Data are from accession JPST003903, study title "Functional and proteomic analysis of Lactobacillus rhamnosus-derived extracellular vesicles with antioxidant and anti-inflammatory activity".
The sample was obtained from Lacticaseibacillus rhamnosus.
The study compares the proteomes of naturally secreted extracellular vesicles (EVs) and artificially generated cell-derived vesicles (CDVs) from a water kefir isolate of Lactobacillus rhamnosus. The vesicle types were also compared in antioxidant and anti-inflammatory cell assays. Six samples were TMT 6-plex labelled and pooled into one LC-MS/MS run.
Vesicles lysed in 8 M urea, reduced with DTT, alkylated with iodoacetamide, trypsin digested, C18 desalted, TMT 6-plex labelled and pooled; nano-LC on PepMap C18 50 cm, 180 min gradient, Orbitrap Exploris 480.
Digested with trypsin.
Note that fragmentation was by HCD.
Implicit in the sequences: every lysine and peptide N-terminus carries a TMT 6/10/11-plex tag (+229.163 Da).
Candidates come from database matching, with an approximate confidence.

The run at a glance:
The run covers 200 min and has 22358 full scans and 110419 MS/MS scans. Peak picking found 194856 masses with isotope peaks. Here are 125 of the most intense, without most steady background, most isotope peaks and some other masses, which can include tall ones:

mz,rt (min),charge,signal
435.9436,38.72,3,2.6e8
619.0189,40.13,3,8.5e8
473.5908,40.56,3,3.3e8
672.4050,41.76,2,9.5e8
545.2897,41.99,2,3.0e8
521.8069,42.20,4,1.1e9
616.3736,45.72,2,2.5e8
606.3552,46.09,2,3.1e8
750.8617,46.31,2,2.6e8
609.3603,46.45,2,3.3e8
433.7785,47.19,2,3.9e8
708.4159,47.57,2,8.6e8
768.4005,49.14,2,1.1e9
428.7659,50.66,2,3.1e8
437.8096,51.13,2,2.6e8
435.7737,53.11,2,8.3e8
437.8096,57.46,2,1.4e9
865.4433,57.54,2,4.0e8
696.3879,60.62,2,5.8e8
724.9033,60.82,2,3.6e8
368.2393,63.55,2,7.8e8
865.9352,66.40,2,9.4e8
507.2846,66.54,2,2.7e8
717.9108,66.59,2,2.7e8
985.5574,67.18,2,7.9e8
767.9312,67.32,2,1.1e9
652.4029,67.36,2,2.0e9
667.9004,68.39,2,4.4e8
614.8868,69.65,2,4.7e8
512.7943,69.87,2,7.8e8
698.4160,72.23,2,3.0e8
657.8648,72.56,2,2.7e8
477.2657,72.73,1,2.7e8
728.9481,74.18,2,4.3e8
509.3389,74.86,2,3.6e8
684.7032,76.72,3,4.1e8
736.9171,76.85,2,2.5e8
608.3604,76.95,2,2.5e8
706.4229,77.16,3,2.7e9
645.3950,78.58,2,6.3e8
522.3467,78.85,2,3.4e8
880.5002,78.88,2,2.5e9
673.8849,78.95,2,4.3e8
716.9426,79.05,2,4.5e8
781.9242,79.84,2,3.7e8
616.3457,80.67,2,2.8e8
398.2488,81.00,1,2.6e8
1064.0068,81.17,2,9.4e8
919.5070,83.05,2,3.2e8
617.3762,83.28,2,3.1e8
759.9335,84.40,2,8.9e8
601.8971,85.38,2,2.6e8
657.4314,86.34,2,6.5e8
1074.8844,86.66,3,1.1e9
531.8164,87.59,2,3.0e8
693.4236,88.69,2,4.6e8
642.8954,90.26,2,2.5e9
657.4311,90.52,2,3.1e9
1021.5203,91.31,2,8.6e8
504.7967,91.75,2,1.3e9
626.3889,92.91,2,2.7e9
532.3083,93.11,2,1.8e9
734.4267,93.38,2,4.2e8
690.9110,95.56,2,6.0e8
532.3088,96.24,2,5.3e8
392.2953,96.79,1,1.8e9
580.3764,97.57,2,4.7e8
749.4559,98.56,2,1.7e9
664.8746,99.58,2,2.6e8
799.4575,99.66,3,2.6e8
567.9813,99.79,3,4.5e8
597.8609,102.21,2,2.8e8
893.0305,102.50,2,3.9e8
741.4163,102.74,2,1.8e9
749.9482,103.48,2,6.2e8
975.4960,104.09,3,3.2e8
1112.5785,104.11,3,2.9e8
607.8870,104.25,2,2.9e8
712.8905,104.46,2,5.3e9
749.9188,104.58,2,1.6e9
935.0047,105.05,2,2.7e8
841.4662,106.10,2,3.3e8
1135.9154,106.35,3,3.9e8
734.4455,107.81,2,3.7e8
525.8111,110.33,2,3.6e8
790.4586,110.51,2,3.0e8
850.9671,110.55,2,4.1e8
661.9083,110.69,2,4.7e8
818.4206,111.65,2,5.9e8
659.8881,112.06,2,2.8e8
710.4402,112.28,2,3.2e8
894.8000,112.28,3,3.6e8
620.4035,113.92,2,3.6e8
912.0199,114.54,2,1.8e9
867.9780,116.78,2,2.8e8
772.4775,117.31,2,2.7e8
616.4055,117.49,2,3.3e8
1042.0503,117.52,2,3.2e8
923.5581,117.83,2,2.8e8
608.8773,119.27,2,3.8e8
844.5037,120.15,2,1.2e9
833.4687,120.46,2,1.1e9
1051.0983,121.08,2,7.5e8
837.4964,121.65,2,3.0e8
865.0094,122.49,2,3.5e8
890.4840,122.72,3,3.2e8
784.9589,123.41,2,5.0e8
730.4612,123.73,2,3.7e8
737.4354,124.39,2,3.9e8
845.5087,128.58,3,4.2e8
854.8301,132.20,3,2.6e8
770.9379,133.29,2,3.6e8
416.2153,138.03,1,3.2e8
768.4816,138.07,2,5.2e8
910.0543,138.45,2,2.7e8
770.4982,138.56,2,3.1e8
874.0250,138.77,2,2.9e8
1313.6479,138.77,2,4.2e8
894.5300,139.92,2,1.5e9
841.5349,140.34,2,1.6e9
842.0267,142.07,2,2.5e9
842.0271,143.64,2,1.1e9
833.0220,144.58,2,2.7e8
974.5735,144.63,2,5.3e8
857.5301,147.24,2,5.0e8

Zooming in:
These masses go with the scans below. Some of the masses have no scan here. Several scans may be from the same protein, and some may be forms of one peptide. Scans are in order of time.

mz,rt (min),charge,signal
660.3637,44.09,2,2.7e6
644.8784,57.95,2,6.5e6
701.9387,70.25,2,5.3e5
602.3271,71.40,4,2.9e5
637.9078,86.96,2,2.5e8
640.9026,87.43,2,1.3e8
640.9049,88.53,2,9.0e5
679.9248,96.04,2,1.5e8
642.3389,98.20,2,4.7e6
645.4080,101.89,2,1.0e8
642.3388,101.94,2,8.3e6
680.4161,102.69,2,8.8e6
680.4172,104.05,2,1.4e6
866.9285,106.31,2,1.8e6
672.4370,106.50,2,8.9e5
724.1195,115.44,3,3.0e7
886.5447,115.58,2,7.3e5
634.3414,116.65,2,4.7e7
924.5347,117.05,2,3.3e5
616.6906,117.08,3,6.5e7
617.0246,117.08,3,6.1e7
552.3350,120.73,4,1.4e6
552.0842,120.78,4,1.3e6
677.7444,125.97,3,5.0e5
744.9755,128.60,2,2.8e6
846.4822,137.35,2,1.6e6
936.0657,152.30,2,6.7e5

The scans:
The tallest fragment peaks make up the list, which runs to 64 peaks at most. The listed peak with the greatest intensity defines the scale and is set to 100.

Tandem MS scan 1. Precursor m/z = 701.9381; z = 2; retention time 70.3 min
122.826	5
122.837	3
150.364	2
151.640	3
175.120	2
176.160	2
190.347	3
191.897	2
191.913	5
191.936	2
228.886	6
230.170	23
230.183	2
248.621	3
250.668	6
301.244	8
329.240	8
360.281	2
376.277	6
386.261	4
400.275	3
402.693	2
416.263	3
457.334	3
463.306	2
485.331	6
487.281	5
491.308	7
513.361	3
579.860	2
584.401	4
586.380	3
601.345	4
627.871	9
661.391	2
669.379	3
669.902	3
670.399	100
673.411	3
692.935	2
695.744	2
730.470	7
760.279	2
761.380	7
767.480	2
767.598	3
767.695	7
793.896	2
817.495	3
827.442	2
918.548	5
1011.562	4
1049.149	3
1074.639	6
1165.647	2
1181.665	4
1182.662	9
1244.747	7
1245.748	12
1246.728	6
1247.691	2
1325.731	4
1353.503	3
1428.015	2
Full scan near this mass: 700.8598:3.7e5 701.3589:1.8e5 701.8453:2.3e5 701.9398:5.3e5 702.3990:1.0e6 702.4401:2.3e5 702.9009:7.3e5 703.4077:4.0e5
Assignment: VGVTSPAVSK (secure, 99%)
Protein: Helix-turn-helix transcriptional regulator (HWN39_12050, A0A7Y7QI42)
Labelled peaks:
tag ion 230.170
a1 301.244
b1 329.240
y1 376.277
b2 386.261
a3 457.334
y2 463.306
b3 485.331
b4 586.380
b5 673.411
p-H2O++ 692.935
y5 730.470
y6 817.495
y7 918.548
y9 1074.639

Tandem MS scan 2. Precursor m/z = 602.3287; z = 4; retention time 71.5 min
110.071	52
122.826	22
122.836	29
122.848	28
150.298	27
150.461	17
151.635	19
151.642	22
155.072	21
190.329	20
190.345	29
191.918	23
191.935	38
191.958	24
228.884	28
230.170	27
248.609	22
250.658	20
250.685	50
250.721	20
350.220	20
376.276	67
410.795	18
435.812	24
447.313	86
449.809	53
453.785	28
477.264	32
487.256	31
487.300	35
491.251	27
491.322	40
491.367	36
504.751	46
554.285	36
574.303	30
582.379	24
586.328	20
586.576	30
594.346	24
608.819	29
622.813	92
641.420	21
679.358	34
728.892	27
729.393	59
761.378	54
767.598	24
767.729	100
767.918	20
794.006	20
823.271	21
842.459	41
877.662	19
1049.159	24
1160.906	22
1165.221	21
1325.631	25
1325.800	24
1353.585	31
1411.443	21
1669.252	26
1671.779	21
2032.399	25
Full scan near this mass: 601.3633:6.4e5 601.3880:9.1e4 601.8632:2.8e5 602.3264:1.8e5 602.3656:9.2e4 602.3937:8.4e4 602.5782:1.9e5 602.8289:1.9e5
Assignment: DTGAPAEHVHIVLNEM(+15.99)AK (secure, 99%)
Protein: Tautomerase (LRLFYP97_00662, A0A6N2XX18)
Labelled peaks:
immonium H 110.071
tag ion 230.170
VHI internal 350.220
y1 376.276
y2 447.313
b8++ 504.751
b9++ 554.285
b4 574.303
p-CH4SO++++ 586.328
p-CH4SO++++ isotope 586.576
y3 594.346
b10++ 622.813
b11++ 679.358
b12++ 728.892
b14++ 842.459

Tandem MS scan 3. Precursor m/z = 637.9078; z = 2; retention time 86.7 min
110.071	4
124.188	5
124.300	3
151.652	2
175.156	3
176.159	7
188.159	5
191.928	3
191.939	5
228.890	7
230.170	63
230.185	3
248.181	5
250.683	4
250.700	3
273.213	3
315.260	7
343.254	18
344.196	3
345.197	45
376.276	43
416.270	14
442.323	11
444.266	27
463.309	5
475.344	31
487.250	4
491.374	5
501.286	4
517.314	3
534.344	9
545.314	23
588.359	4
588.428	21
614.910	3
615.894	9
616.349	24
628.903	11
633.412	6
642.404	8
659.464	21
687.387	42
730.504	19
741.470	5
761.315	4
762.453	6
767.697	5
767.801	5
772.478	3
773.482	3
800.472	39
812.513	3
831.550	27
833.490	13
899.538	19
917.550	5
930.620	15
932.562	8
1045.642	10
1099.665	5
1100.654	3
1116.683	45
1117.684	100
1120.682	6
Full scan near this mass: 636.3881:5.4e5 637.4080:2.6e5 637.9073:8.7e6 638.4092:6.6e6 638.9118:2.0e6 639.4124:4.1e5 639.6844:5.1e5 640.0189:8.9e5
Assignment: DVTAAIVK (secure, 98%)
Protein: Tautomerase (LRLFYP97_00662, A0A6N2XX18)
Labelled peaks:
tag ion 230.170
b1 345.197
y1 376.276
a2 416.270
b2 444.266
y2 475.344
a3 517.314
b3 545.314
a4 588.359
y3 588.428
b4 616.349
p-H2O++ 628.903
y4 659.464
b5 687.387
y5 730.504
a6 772.478
b6 800.472
y6 831.550
b7 899.538
y7 930.620

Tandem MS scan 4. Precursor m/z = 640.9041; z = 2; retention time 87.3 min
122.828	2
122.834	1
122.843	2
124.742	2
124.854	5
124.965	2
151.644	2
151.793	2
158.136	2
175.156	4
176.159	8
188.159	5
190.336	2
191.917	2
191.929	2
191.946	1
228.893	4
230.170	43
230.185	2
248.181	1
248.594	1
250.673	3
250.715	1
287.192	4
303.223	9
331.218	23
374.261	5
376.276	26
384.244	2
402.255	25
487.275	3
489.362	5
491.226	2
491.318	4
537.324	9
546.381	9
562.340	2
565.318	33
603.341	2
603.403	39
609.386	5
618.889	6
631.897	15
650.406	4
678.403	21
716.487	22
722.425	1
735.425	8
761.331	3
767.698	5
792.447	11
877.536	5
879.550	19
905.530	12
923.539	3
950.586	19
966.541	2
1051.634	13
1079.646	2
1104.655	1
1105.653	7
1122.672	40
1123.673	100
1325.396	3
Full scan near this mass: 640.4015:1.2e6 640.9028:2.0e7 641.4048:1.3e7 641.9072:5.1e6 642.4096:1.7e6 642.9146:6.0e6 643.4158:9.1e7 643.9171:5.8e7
Assignment: TAYLGGIK (secure, 99%)
Protein: 3-hydroxyacyl-[acyl-carrier-protein] dehydratase (fabZ, A0A0D6U5M7)
Labelled peaks:
tag ion 230.170
a1 303.223
b1 331.218
a2 374.261
y1 376.276
b2-H2O 384.244
b2 402.255
y2 489.362
a3 537.324
y3 546.381
b3 565.318
y4 603.403
p-H2O++ 631.897
a4 650.406
b4 678.403
y5 716.487
b5 735.425
b6 792.447
a7 877.536
y6 879.550
b7 905.530
y7 950.586

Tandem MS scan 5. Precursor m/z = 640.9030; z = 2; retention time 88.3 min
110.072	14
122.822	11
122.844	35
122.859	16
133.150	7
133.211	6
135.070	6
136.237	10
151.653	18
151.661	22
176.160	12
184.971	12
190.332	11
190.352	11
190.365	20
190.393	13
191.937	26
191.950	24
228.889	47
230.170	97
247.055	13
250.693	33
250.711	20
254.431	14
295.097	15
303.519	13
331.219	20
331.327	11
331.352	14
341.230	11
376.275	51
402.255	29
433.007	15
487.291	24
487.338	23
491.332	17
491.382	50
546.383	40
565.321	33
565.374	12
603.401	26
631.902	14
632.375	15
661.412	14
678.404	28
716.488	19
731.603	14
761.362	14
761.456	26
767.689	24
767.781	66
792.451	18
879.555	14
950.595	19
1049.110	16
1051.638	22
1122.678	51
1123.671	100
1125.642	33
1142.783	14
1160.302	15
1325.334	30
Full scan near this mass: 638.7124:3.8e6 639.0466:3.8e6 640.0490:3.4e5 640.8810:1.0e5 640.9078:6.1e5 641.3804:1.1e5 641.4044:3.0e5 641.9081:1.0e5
The same precursor as scan 4. Recurring here: scan 4's b4, b6, y1, y3, y4, y5, y6 and y7.
Assignment: TAYLGGIK (secure, 99%)
Protein: 3-hydroxyacyl-[acyl-carrier-protein] dehydratase (fabZ, A0A0D6U5M7)
Labelled peaks:
tag ion 230.170
b1 331.219
y1 376.275
b2 402.255
y3 546.383
b3 565.321
y4 603.401
p-H2O++ 631.902
b4 678.404
y5 716.488
b6 792.451
y6 879.555
y7 950.595

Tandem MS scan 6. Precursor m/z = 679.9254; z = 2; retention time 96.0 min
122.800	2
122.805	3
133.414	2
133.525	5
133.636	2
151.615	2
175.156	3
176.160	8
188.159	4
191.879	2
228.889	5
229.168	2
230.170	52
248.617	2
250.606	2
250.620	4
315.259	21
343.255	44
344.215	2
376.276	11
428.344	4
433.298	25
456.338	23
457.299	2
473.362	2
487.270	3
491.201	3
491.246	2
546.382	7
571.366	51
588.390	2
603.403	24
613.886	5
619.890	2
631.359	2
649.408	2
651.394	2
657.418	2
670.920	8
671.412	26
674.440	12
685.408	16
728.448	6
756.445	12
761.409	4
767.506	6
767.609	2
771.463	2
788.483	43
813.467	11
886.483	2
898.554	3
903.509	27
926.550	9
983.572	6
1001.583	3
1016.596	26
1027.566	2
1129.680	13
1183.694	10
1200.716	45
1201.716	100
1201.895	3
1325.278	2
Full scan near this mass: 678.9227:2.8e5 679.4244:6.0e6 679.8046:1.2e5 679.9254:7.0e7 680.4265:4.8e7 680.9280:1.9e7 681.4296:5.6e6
Assignment: LIDNAGLGK (secure, 99%)
Protein: 3-hydroxyacyl-[acyl-carrier-protein] dehydratase (fabZ, A0A0D6U5M7)
Labelled peaks:
tag ion 230.170
a1 315.259
b1 343.255
y1 376.276
a2 428.344
y2 433.298
b2 456.338
y3 546.382
b3 571.366
y4 603.403
y5-NH3 657.418
p-H2O++ 670.920
p-NH3++ 671.412
y5 674.440
b4 685.408
a5 728.448
b5 756.445
y6-NH3 771.463
y6 788.483
b6 813.467
y7-NH3 886.483
a7 898.554
y7 903.509
b7 926.550
b8 983.572
y8 1016.596

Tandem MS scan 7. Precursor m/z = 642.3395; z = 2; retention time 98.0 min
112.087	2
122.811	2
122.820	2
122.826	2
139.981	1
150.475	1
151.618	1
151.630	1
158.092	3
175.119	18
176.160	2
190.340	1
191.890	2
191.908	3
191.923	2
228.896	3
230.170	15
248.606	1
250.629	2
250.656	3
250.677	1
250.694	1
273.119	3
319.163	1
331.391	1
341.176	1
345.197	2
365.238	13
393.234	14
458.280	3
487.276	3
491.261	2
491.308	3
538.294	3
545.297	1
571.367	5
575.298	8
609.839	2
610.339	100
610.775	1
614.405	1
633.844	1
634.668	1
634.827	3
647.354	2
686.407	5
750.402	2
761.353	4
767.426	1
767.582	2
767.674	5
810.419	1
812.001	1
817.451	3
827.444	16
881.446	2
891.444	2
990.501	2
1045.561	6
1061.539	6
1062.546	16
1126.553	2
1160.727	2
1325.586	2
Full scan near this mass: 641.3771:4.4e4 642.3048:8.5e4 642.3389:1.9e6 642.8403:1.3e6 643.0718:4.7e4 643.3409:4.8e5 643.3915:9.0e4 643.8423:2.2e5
Assignment: YPM(+15.99)LMIDR (secure, 98%)
Protein: 3-hydroxyacyl-[acyl-carrier-protein] dehydratase (fabZ, A0A0D6U5M7)
Labelled peaks:
immonium R-NH3 112.087
y1-NH3 158.092
y1 175.119
tag ion 230.170
y2-NH3 273.119
a1 365.238
b1 393.234
p-CH4SO++ 610.339
y5 647.354
b4-CH4SO 686.407
b4 750.402
b5-CH4SO 817.451
y7-CH4SO 827.444
b5 881.446
y7 891.444
b7-CH4SO 1045.561

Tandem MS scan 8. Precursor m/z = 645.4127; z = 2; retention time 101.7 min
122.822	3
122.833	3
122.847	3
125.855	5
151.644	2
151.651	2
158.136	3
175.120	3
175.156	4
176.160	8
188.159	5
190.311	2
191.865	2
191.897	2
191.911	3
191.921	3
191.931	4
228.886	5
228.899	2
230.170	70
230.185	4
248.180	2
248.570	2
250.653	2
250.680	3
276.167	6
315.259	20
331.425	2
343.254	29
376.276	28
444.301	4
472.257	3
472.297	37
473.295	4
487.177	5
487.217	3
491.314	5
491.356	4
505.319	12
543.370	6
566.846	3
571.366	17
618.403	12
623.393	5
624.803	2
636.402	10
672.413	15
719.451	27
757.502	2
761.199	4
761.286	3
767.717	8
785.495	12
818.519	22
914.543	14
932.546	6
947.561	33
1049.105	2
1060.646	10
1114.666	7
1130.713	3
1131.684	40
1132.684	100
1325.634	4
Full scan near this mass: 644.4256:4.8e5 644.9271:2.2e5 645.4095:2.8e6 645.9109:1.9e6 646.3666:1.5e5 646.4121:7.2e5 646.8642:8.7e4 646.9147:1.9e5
Assignment: IEVTLEK (probable, 90%)
Protein: 3-hydroxyacyl-[acyl-carrier-protein] dehydratase (fabZ, A0A0D6U5M7)
Labelled peaks:
tag ion 230.170
a1 315.259
b1 343.254
y1 376.276
a2 444.301
b2 472.297
y2 505.319
a3 543.370
b3 571.366
y3 618.403
p-H2O++ 636.402
b4 672.413
y4 719.451
a5 757.502
b5 785.495
y5 818.519
b6 914.543
y6 947.561

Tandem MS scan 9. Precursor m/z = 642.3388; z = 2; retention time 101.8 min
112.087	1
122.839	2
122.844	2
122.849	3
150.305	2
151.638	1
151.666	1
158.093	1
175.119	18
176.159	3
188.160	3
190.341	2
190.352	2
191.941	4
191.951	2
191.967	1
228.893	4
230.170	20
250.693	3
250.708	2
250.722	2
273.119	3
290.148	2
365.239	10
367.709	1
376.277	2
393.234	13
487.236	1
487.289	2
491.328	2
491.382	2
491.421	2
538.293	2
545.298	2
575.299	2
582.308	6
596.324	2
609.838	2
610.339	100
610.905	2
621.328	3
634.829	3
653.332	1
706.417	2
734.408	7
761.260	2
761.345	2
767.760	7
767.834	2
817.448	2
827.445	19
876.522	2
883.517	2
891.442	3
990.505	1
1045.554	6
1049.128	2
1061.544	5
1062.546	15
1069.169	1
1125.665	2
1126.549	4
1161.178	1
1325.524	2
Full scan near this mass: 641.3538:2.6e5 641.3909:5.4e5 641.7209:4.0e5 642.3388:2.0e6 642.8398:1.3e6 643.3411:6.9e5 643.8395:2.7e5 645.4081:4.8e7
Same precursor as scan 7, but 4 min later. A modification may sit on another residue here, which would move the fragments between the two sites. Recurring here: scan 7's b1, y1 and y7.
Assignment: YPMLM(+15.99)IDR (secure, 98%)
Protein: 3-hydroxyacyl-[acyl-carrier-protein] dehydratase (fabZ, A0A0D6U5M7)
Labelled peaks:
immonium R-NH3 112.087
y1-NH3 158.093
y1 175.119
tag ion 230.170
y2-NH3 273.119
y2 290.148
a1 365.239
b1 393.234
p-CH4SO++ 610.339
b3 621.328
a4 706.417
b4 734.408
b5-CH4SO 817.448
y7-CH4SO 827.445
y7 891.442
b7-CH4SO 1045.554

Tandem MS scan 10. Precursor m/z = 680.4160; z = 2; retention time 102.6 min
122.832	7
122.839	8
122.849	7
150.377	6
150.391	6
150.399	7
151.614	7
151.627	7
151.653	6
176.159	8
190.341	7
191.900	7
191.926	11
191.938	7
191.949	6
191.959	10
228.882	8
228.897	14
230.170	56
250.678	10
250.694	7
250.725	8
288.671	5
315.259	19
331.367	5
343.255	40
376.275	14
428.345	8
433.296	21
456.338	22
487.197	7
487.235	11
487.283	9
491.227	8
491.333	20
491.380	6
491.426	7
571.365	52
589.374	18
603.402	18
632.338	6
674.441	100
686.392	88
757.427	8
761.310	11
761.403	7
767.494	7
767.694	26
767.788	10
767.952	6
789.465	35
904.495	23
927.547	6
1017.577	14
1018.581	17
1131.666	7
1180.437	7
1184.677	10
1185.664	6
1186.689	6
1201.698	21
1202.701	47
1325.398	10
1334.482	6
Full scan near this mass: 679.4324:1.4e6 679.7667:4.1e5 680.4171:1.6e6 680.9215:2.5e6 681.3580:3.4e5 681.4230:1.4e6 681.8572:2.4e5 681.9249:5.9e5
Against scan 6, the neutral mass is about 0.98 Da heavier. The peaks in common include scan 6's b1, b2, b3, y1, y2, y4 and y5. Shifted by that mass: that scan's b4 to 686.392, b5 to 757.427, y6 to 789.465, y7 to 904.495, y8 to 1017.577.
Assignment: LIDN(+0.98)AGLGK (secure, 99%)
Protein: 3-hydroxyacyl-[acyl-carrier-protein] dehydratase (fabZ, A0A0D6U5M7)
Labelled peaks:
tag ion 230.170
a1 315.259
b1 343.255
y1 376.275
a2 428.345
y2 433.296
b2 456.338
b3 571.365
y4 603.402
y5 674.441
b4 686.392
b5 757.427
y6 789.465
y7 904.495
y8 1017.577
y8 isotope 1018.581

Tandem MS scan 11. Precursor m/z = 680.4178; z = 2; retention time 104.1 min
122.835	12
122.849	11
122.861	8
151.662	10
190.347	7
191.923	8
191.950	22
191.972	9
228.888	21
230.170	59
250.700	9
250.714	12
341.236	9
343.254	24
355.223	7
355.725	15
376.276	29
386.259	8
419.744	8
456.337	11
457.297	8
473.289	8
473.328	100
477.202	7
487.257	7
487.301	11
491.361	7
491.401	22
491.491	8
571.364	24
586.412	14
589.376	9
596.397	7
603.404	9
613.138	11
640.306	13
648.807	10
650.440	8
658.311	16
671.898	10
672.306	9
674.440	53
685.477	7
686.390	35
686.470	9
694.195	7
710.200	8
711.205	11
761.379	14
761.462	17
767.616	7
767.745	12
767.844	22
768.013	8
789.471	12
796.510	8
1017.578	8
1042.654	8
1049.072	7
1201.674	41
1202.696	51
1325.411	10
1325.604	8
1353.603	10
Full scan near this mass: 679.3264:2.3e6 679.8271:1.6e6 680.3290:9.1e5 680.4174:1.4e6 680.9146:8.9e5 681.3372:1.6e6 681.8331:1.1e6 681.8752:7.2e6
Same precursor as scan 10. The peaks in common include that scan's b2, b3, b4, y1, y4, y5, y6 and y8.
Assignment: LIDN(+0.98)AGLGK (secure, 99%)
Protein: 3-hydroxyacyl-[acyl-carrier-protein] dehydratase (fabZ, A0A0D6U5M7)
Labelled peaks:
tag ion 230.170
b1 343.254
y1 376.276
b2 456.337
b3 571.364
y4 603.404
p-NH3++ 671.898
y5 674.440
b4 686.390
y6 789.471
y8 1017.578

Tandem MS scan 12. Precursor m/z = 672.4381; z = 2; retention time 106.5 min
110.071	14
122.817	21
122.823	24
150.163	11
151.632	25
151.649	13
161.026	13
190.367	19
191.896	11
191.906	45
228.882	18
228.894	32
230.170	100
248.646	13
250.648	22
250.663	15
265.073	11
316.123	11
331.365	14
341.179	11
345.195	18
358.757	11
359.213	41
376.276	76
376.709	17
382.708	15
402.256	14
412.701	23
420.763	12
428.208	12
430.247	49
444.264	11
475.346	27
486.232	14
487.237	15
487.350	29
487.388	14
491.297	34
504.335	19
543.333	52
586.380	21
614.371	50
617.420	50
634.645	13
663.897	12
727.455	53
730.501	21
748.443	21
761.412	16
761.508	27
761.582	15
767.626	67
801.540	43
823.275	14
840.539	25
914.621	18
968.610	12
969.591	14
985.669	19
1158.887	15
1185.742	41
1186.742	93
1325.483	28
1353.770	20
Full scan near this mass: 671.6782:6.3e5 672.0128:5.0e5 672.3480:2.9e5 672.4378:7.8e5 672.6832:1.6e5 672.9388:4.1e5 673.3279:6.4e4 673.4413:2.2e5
Assignment: EAIAILQK (secure, 99%)
Protein: Helix-turn-helix transcriptional regulator (HWN39_12050, A0A7Y7QI42)
Labelled peaks:
tag ion 230.170
b1 359.213
y1 376.276
a2 402.256
b2 430.247
y2 504.335
b3 543.333
a4 586.380
b4 614.371
y3 617.420
b5 727.455
y4 730.501
y5 801.540
b6 840.539
y6 914.621
y7 985.669

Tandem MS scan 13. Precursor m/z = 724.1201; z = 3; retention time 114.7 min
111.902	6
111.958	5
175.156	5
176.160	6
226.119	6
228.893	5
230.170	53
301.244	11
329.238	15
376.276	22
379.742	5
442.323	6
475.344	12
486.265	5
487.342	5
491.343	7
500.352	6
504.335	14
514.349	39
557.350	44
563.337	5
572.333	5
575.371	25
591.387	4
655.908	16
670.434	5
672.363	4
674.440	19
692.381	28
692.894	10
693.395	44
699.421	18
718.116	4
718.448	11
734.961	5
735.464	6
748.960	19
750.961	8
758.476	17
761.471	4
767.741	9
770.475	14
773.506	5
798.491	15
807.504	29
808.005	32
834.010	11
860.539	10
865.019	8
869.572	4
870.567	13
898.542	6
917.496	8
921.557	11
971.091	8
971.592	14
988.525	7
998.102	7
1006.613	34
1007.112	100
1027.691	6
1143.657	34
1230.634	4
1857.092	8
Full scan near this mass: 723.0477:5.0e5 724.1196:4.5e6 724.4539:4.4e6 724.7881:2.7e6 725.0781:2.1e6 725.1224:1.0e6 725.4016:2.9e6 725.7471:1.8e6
Assignment: VLDLKPGESVVAQK (secure, 99%)
Protein: 3-hydroxyacyl-[acyl-carrier-protein] dehydratase (fabZ, A0A0D6U5M7)
Labelled peaks:
tag ion 230.170
a1 301.244
b1 329.238
y1 376.276
b2 442.323
y2 504.335
b5++ 514.349
b3 557.350
y9++ 572.333
y3 575.371
b7++ 591.387
b8++ 655.908
b4 670.434
y4 674.440
b9++ 699.421
p-H2O+++ 718.116
p-NH3+++ 718.448
b10++ 748.960
y10++ 750.961
y5 773.506
b11++ 798.491
y11++ 807.504
y11++ isotope 808.005
b12++ 834.010
y6 860.539
y12++ 865.019
y13++ 921.557
b5 1027.691
y9 1143.657

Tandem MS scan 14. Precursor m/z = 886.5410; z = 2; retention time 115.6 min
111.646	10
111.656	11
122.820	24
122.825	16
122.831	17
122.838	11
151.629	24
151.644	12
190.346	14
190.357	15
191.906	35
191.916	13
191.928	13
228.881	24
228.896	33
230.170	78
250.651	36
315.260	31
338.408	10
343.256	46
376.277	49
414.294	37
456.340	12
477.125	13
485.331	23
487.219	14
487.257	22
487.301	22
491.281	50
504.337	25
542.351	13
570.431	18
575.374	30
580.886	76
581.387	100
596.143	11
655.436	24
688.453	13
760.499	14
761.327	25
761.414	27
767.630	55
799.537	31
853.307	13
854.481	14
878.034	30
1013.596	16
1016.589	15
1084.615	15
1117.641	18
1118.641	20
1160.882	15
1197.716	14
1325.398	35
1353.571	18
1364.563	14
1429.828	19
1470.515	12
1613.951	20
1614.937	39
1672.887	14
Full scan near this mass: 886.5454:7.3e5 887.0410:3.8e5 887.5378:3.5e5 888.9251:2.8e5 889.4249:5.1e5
Assignment: LAAGLTQEALAQK (secure, 99%)
Protein: Helix-turn-helix transcriptional regulator (HWN39_12050, A0A7Y7QI42)
Labelled peaks:
tag ion 230.170
a1 315.260
b1 343.256
y1 376.277
b2 414.294
b3 485.331
y2 504.337
b4 542.351
y3 575.374
b5 655.436
y4 688.453
p-NH3++ 878.034
b8 1013.596
y7 1016.589
b9 1084.615
y8 1117.641
y8 isotope 1118.641
b10 1197.716
y12 1429.828

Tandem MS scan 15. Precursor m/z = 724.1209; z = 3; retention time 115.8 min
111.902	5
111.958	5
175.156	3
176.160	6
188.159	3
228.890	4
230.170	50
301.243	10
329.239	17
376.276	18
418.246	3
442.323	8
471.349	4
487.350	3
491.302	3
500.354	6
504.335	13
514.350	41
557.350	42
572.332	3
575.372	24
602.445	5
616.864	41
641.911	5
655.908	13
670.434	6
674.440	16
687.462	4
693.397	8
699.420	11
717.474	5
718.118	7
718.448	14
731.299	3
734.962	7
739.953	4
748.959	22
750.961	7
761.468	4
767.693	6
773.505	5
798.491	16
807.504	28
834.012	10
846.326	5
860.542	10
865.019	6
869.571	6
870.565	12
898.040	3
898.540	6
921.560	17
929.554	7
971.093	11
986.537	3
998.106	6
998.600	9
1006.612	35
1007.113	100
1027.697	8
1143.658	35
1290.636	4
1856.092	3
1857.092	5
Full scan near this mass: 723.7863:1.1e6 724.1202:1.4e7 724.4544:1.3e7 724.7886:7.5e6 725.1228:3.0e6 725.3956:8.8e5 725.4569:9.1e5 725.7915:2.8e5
Same precursor as scan 13. The peaks in common include scan 13's y5, y6, y9, y9++, y10++, y11++, y12++ and y13++.
Assignment: VLDLKPGESVVAQK (secure, 99%)
Protein: 3-hydroxyacyl-[acyl-carrier-protein] dehydratase (fabZ, A0A0D6U5M7)
Labelled peaks:
tag ion 230.170
a1 301.243
b1 329.239
y1 376.276
b2 442.323
LK internal 471.349
y2 504.335
b5++ 514.350
b3 557.350
y9++ 572.332
y3 575.372
b8++ 655.908
b4 670.434
y4 674.440
b9++ 699.420
p-H2O+++ 718.118
p-NH3+++ 718.448
b10-H2O++ 739.953
b10++ 748.959
y10++ 750.961
y5 773.505
b11++ 798.491
y11++ 807.504
b12++ 834.012
y6 860.542
y12++ 865.019
b13++ 898.040
b13++ isotope 898.540
y13++ 921.560
b5 1027.697
y9 1143.658

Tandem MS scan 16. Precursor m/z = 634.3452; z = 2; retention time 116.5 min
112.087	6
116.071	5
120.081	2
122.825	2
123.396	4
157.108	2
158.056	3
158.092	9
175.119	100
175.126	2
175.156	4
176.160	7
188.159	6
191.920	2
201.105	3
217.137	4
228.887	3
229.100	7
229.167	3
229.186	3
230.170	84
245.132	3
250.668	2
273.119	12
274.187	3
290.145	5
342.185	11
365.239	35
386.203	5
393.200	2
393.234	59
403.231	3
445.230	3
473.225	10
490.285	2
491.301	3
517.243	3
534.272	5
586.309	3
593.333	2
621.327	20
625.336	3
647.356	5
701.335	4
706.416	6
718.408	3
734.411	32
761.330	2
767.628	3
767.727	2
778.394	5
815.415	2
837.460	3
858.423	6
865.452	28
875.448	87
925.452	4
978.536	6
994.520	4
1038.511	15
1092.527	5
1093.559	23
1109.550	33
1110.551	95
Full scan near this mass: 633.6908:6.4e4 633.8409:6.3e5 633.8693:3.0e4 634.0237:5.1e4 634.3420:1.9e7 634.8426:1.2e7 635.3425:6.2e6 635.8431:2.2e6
Against scan 9, the neutral mass is about 15.99 Da lighter. Recurring here: that scan's b1, b3, b4, y1 and y2. Shifted by that mass: that scan's y7 to 875.448.
Assignment: YPMLMIDR (secure, 99%)
Protein: 3-hydroxyacyl-[acyl-carrier-protein] dehydratase (fabZ, A0A0D6U5M7)
Labelled peaks:
immonium R-NH3 112.087
y1-H2O 157.108
y1-NH3 158.092
y1 175.119
PM-CO internal 201.105
ML-CO internal 217.137
PM internal 229.100
tag ion 230.170
ML internal 245.132
y2-NH3 273.119
y2 290.145
PML internal 342.185
a1 365.239
y3-NH3 386.203
b1 393.234
y3 403.231
PMLM internal 473.225
b2 490.285
y4-NH3 517.243
y4 534.272
PMLMI internal 586.309
a3 593.333
b3 621.327
p-H2O++ 625.336
y5 647.356
PMLMID internal 701.335
a4 706.416
b4 734.411
y6 778.394
a5 837.460
y7-NH3 858.423
b5 865.452
y7 875.448
b6 978.536
b7 1093.559

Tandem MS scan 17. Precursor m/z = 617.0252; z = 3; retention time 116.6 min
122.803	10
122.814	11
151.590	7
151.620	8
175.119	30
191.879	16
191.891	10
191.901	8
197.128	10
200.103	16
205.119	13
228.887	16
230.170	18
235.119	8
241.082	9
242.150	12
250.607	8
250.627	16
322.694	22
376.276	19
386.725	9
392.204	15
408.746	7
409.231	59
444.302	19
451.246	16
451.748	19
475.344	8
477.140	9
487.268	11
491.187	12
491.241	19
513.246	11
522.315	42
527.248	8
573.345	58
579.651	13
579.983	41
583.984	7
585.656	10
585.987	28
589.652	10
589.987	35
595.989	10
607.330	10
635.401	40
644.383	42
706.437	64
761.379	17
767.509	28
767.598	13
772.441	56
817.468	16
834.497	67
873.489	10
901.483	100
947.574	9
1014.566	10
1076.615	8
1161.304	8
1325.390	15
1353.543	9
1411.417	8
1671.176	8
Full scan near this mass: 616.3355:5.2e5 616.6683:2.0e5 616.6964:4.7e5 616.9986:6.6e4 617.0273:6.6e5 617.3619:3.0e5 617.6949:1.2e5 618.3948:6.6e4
Assignment: TLEAQEIQAILPHR picked at isotope +1 (secure, 99%)
Protein: 3-hydroxyacyl-[acyl-carrier-protein] dehydratase (fabZ, A0A0D6U5M7)
Labelled peaks:
y1 175.119
AQ internal 200.103
y3++ 205.119
tag ion 230.170
PH internal 235.119
IQ internal 242.150
y3-NH3 392.204
y3 409.231
b2 444.302
y4 522.315
b3 573.345
y5 635.401
b4 644.383
y6 706.437
b5 772.441
y7-NH3 817.468
y7 834.497
a6 873.489
b6 901.483
y8 947.574
b7 1014.566
y9 1076.615

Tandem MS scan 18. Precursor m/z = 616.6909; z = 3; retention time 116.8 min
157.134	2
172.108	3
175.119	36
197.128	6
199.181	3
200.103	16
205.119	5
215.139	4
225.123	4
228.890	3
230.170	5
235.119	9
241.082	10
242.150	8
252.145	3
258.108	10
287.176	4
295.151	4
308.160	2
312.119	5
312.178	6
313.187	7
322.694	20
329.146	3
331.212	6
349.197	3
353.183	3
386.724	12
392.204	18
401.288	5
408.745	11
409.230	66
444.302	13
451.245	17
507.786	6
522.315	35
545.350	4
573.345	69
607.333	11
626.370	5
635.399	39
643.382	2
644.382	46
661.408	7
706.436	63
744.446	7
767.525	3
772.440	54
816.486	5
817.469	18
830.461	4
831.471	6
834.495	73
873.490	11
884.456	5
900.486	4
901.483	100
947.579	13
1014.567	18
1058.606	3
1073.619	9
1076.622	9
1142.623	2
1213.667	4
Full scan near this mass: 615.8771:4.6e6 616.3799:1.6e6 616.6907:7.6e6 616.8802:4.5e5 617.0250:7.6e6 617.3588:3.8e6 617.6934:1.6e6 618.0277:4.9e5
Assignment: TLEAQEIQAILPHR (secure, 99%)
Protein: 3-hydroxyacyl-[acyl-carrier-protein] dehydratase (fabZ, A0A0D6U5M7)
Labelled peaks:
AQ-CO internal 172.108
y1 175.119
AQ internal 200.103
y3++ 205.119
tag ion 230.170
PH internal 235.119
IQ internal 242.150
QE internal 258.108
y2-NH3 295.151
y2 312.178
IQA internal 313.187
EAQ internal 329.146
y3-NH3 392.204
y3 409.230
b2 444.302
y4 522.315
a3 545.350
b3 573.345
b4-H2O 626.370
y5 635.399
b4 644.382
y6 706.436
a5 744.446
b5 772.440
y7-NH3 817.469
y7 834.495
a6 873.490
b6-NH3 884.456
b6 901.483
y8 947.579
b7 1014.567
y9-H2O 1058.606
y9 1076.622
b8 1142.623
b9 1213.667

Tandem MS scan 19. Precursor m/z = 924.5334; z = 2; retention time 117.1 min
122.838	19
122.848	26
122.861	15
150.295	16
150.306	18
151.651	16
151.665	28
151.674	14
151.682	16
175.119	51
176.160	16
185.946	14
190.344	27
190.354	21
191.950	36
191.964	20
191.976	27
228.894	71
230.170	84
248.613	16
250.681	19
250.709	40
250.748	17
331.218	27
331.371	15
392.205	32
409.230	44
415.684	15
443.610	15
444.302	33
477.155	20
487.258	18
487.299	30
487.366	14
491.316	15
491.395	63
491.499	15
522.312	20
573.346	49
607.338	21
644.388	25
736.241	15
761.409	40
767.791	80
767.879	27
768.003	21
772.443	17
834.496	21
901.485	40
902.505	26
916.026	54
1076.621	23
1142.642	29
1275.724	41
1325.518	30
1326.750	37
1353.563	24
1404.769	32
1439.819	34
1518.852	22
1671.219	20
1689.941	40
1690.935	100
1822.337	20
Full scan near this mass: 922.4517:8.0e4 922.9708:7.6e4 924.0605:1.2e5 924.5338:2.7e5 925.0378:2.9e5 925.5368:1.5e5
The same neutral mass as scan 18, in a different charge state and at about the same time. Shared peaks include scan 18's b5, b6, b8, y1, y3, y4, y7 and y9.
Assignment: TLEAQEIQAILPHR (secure, 99%)
Protein: 3-hydroxyacyl-[acyl-carrier-protein] dehydratase (fabZ, A0A0D6U5M7)
Labelled peaks:
y1 175.119
tag ion 230.170
b1 331.218
y3-NH3 392.205
y3 409.230
b2 444.302
y4 522.312
b3 573.346
b4 644.388
b5 772.443
y7 834.496
b6 901.485
p-NH3++ 916.026
y9 1076.621
b8 1142.642
y11 1275.724
b10 1326.750
y12 1404.769
b11 1439.819

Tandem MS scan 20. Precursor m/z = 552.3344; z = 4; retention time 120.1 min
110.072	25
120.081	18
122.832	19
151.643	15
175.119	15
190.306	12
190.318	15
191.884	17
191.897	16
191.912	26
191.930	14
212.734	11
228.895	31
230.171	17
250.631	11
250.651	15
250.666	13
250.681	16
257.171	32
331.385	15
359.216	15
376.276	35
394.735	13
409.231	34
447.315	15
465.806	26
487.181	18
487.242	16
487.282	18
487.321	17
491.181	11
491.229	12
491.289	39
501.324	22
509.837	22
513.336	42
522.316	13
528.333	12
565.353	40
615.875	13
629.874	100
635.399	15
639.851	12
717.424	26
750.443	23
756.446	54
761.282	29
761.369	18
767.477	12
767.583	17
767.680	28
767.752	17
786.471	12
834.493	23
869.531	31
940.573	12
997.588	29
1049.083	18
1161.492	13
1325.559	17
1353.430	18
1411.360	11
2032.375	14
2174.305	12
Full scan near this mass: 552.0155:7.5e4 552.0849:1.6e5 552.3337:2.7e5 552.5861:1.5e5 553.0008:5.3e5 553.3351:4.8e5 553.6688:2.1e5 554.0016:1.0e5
Assignment: KTLEAQEIQAILPHR picked at isotope +1 (secure, 99%)
Protein: 3-hydroxyacyl-[acyl-carrier-protein] dehydratase (fabZ, A0A0D6U5M7)
Labelled peaks:
immonium H 110.072
y1 175.119
tag ion 230.171
y3 409.231
b4++ 465.806
b5++ 501.324
y4 522.316
b6++ 565.353
b7++ 629.874
y5 635.399
b9++ 750.443
y7 834.493

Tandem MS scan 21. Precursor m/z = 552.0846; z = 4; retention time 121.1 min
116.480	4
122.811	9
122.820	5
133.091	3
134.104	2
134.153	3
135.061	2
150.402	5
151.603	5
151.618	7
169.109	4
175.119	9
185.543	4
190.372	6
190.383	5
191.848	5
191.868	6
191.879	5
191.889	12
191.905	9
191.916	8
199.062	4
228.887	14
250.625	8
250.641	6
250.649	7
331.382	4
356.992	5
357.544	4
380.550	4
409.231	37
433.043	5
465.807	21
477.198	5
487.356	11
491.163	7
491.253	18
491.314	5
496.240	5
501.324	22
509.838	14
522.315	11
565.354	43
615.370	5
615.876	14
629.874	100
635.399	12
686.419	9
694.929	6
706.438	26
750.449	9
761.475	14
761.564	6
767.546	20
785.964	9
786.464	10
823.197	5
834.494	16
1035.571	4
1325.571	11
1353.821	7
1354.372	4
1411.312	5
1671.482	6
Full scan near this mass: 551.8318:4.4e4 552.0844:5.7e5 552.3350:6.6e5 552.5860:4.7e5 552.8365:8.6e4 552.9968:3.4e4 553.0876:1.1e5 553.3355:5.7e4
Relative to scan 19, the neutral mass is about 357.26 Da heavier. The peaks in common include that scan's y1, y3, y4 and y7.
Assignment: KTLEAQEIQAILPHR (secure, 99%)
Protein: 3-hydroxyacyl-[acyl-carrier-protein] dehydratase (fabZ, A0A0D6U5M7)
Labelled peaks:
y1 175.119
y3 409.231
b4++ 465.807
b5++ 501.324
y4 522.315
b6++ 565.354
b7++ 629.874
y5 635.399
b8++ 686.419
y6 706.438
b9++ 750.449
b10++ 785.964
b10++ isotope 786.464
y7 834.494
b8-H2O 1353.821

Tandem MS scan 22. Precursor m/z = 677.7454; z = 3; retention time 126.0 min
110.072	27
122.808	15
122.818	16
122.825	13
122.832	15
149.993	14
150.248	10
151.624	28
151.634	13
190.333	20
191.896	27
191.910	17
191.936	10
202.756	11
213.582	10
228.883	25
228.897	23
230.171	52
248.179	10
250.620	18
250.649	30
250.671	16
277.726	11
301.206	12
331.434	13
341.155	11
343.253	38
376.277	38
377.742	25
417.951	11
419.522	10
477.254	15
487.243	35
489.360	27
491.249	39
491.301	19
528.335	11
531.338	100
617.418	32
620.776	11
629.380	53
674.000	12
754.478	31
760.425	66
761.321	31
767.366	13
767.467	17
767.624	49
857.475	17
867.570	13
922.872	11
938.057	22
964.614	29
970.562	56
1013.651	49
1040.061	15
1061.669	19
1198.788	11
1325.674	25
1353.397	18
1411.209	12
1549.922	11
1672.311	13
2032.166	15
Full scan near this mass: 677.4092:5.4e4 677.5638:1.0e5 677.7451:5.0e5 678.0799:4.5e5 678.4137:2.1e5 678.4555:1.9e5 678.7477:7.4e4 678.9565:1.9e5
Assignment: ALNTMPLPPLHQLK (secure, 99%)
Protein: ABC transporter permease (BWR10_11230, A0A873ZJ86)
Labelled peaks:
immonium H 110.072
tag ion 230.171
b1 301.206
y1 376.277
y4++ 377.742
y2 489.360
b3 528.335
y7++ 531.338
y3 617.418
b4 629.380
y4 754.478
b5 760.425
b6 857.475
y5 867.570
y6 964.614
b7 970.562
y7 1061.669

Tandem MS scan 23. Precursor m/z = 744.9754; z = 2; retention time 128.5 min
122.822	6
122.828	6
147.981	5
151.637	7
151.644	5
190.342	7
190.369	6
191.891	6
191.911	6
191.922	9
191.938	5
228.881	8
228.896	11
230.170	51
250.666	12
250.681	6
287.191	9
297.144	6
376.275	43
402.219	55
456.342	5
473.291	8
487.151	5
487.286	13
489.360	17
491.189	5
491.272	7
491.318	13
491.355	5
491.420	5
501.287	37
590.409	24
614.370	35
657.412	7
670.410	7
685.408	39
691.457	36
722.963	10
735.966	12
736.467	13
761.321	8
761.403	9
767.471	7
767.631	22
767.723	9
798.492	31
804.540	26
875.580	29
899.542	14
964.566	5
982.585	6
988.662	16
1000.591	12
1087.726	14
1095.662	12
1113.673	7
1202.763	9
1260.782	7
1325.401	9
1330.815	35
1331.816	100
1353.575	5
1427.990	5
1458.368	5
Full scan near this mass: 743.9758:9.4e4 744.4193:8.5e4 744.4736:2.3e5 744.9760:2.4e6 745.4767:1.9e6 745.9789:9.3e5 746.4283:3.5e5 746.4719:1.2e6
Assignment: GDVLALTTLK (secure, 99%)
Protein: ABC transporter permease (BWR10_11230, A0A873ZJ86)
Labelled peaks:
tag ion 230.170
b1 287.191
y1 376.275
b2 402.219
a3 473.291
y2 489.360
b3 501.287
y3 590.409
b4 614.370
a5 657.412
b5 685.408
y4 691.457
p-H2O++ 735.966
p-NH3++ 736.467
b6 798.492
y5 804.540
y6 875.580
b7 899.542
b8-H2O 982.585
y7 988.662
b8 1000.591
y8 1087.726
b9-H2O 1095.662
b9 1113.673
y9 1202.763

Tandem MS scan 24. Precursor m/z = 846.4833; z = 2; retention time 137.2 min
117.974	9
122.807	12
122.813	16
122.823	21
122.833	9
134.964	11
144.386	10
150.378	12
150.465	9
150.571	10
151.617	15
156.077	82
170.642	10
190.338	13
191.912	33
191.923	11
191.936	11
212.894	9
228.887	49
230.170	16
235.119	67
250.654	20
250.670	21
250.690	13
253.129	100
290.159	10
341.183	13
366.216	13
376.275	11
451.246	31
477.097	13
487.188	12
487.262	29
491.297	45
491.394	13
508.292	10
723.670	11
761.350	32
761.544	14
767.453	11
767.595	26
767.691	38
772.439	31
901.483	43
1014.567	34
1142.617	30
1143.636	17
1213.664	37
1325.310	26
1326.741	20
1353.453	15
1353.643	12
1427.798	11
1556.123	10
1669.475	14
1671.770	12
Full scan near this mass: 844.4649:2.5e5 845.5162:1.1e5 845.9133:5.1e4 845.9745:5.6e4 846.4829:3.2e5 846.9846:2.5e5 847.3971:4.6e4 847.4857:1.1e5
Against scan 18, this peptide measures about 156.10 Da lighter. Recurring here: that scan's b5, b6, b7, b8 and b9. Moved by the same mass: that scan's y2 to 156.077 (y1 here), y3 to 253.129 (y2 here), y4 to 366.216 (y3 here).
Assignment: TLEAQEIQAILPH (secure, 99%)
Protein: 3-hydroxyacyl-[acyl-carrier-protein] dehydratase (fabZ, A0A0D6U5M7)
Labelled peaks:
y1 156.077
tag ion 230.170
y2-H2O 235.119
y2 253.129
y3 366.216
b5 772.439
b6 901.483
b7 1014.567
b8 1142.617
b9 1213.664
b10 1326.741

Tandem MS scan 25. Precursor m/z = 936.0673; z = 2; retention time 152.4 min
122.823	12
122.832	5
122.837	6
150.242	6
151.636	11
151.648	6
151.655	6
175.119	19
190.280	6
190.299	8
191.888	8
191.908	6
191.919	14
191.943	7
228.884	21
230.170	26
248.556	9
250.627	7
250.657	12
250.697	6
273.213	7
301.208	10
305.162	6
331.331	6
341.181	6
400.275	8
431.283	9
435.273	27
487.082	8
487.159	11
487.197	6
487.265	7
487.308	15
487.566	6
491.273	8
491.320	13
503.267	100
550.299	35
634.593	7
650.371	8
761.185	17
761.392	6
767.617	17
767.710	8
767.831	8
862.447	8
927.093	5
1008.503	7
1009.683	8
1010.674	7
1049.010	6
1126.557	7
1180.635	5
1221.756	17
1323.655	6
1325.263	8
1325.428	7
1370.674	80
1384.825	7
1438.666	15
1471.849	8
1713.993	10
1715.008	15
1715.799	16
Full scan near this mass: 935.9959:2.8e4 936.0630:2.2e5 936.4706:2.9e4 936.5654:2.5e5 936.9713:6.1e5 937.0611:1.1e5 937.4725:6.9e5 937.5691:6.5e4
Assignment: GISYPDITLLPILAR (probable, 90%)
Protein: Helix-turn-helix transcriptional regulator (HWN39_12050, A0A7Y7QI42)
Labelled peaks:
y1 175.119
tag ion 230.170
b2 400.275
b3 487.308
b4 650.371
b6 862.447
y9 1009.683
y11 1221.756
y12 1384.825
y13 1471.849

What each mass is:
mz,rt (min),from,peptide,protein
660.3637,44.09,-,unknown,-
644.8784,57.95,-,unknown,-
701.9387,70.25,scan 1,VGVTSPAVSK,Helix-turn-helix transcriptional regulator (A0A7Y7QI42)
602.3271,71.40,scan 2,DTGAPAEHVHIVLNEM(+15.99)AK,Tautomerase (A0A6N2XX18)
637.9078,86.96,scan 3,DVTAAIVK,Tautomerase (A0A6N2XX18)
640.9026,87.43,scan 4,TAYLGGIK,fabZ
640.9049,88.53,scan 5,TAYLGGIK,fabZ
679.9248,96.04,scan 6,LIDNAGLGK,fabZ
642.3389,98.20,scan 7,YPM(+15.99)LMIDR,fabZ
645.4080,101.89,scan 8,IEVTLEK,fabZ
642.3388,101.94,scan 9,YPMLM(+15.99)IDR,fabZ
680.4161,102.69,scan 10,LIDN(+0.98)AGLGK,fabZ
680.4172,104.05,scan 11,LIDN(+0.98)AGLGK,fabZ
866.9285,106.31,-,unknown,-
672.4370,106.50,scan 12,EAIAILQK,Helix-turn-helix transcriptional regulator (A0A7Y7QI42)
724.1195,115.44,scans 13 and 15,VLDLKPGESVVAQK,fabZ
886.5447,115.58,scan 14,LAAGLTQEALAQK,Helix-turn-helix transcriptional regulator (A0A7Y7QI42)
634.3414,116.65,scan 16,YPMLMIDR,fabZ
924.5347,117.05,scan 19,TLEAQEIQAILPHR,fabZ
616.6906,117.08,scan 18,TLEAQEIQAILPHR,fabZ
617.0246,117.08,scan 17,TLEAQEIQAILPHR picked at isotope +1,fabZ
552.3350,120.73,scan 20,KTLEAQEIQAILPHR picked at isotope +1,fabZ
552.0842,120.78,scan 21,KTLEAQEIQAILPHR,fabZ
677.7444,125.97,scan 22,ALNTMPLPPLHQLK,ABC transporter permease (A0A873ZJ86)
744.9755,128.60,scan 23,GDVLALTTLK,ABC transporter permease (A0A873ZJ86)
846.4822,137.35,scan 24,TLEAQEIQAILPH,fabZ
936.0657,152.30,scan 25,GISYPDITLLPILAR,Helix-turn-helix transcriptional regulator (A0A7Y7QI42)

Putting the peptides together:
- Scans 1, 12, 14 and 25: 4 peptides of Helix-turn-helix transcriptional regulator (HWN39_12050, A0A7Y7QI42). These scans cover residues 12-34, 38-52 and 276-283 of its 343 residues.
- Scans 2 and 3: 2 peptides of Tautomerase (LRLFYP97_00662, A0A6N2XX18). These scans cover residues 24-49 of its 63 residues.
- Scans 4, 5, 6, 7, 8, 9, 10, 11, 13, 15, 16, 17, 18, 19, 20, 21 and 24: 8 peptides of 3-hydroxyacyl-[acyl-carrier-protein] dehydratase (fabZ, A0A0D6U5M7). These scans cover residues 6-42, 88-95 and 111-126 of its 146 residues.
- Scans 22 and 23: 2 peptides of ABC transporter permease (BWR10_11230, A0A873ZJ86). These scans cover residues 121-144 of its 366 residues.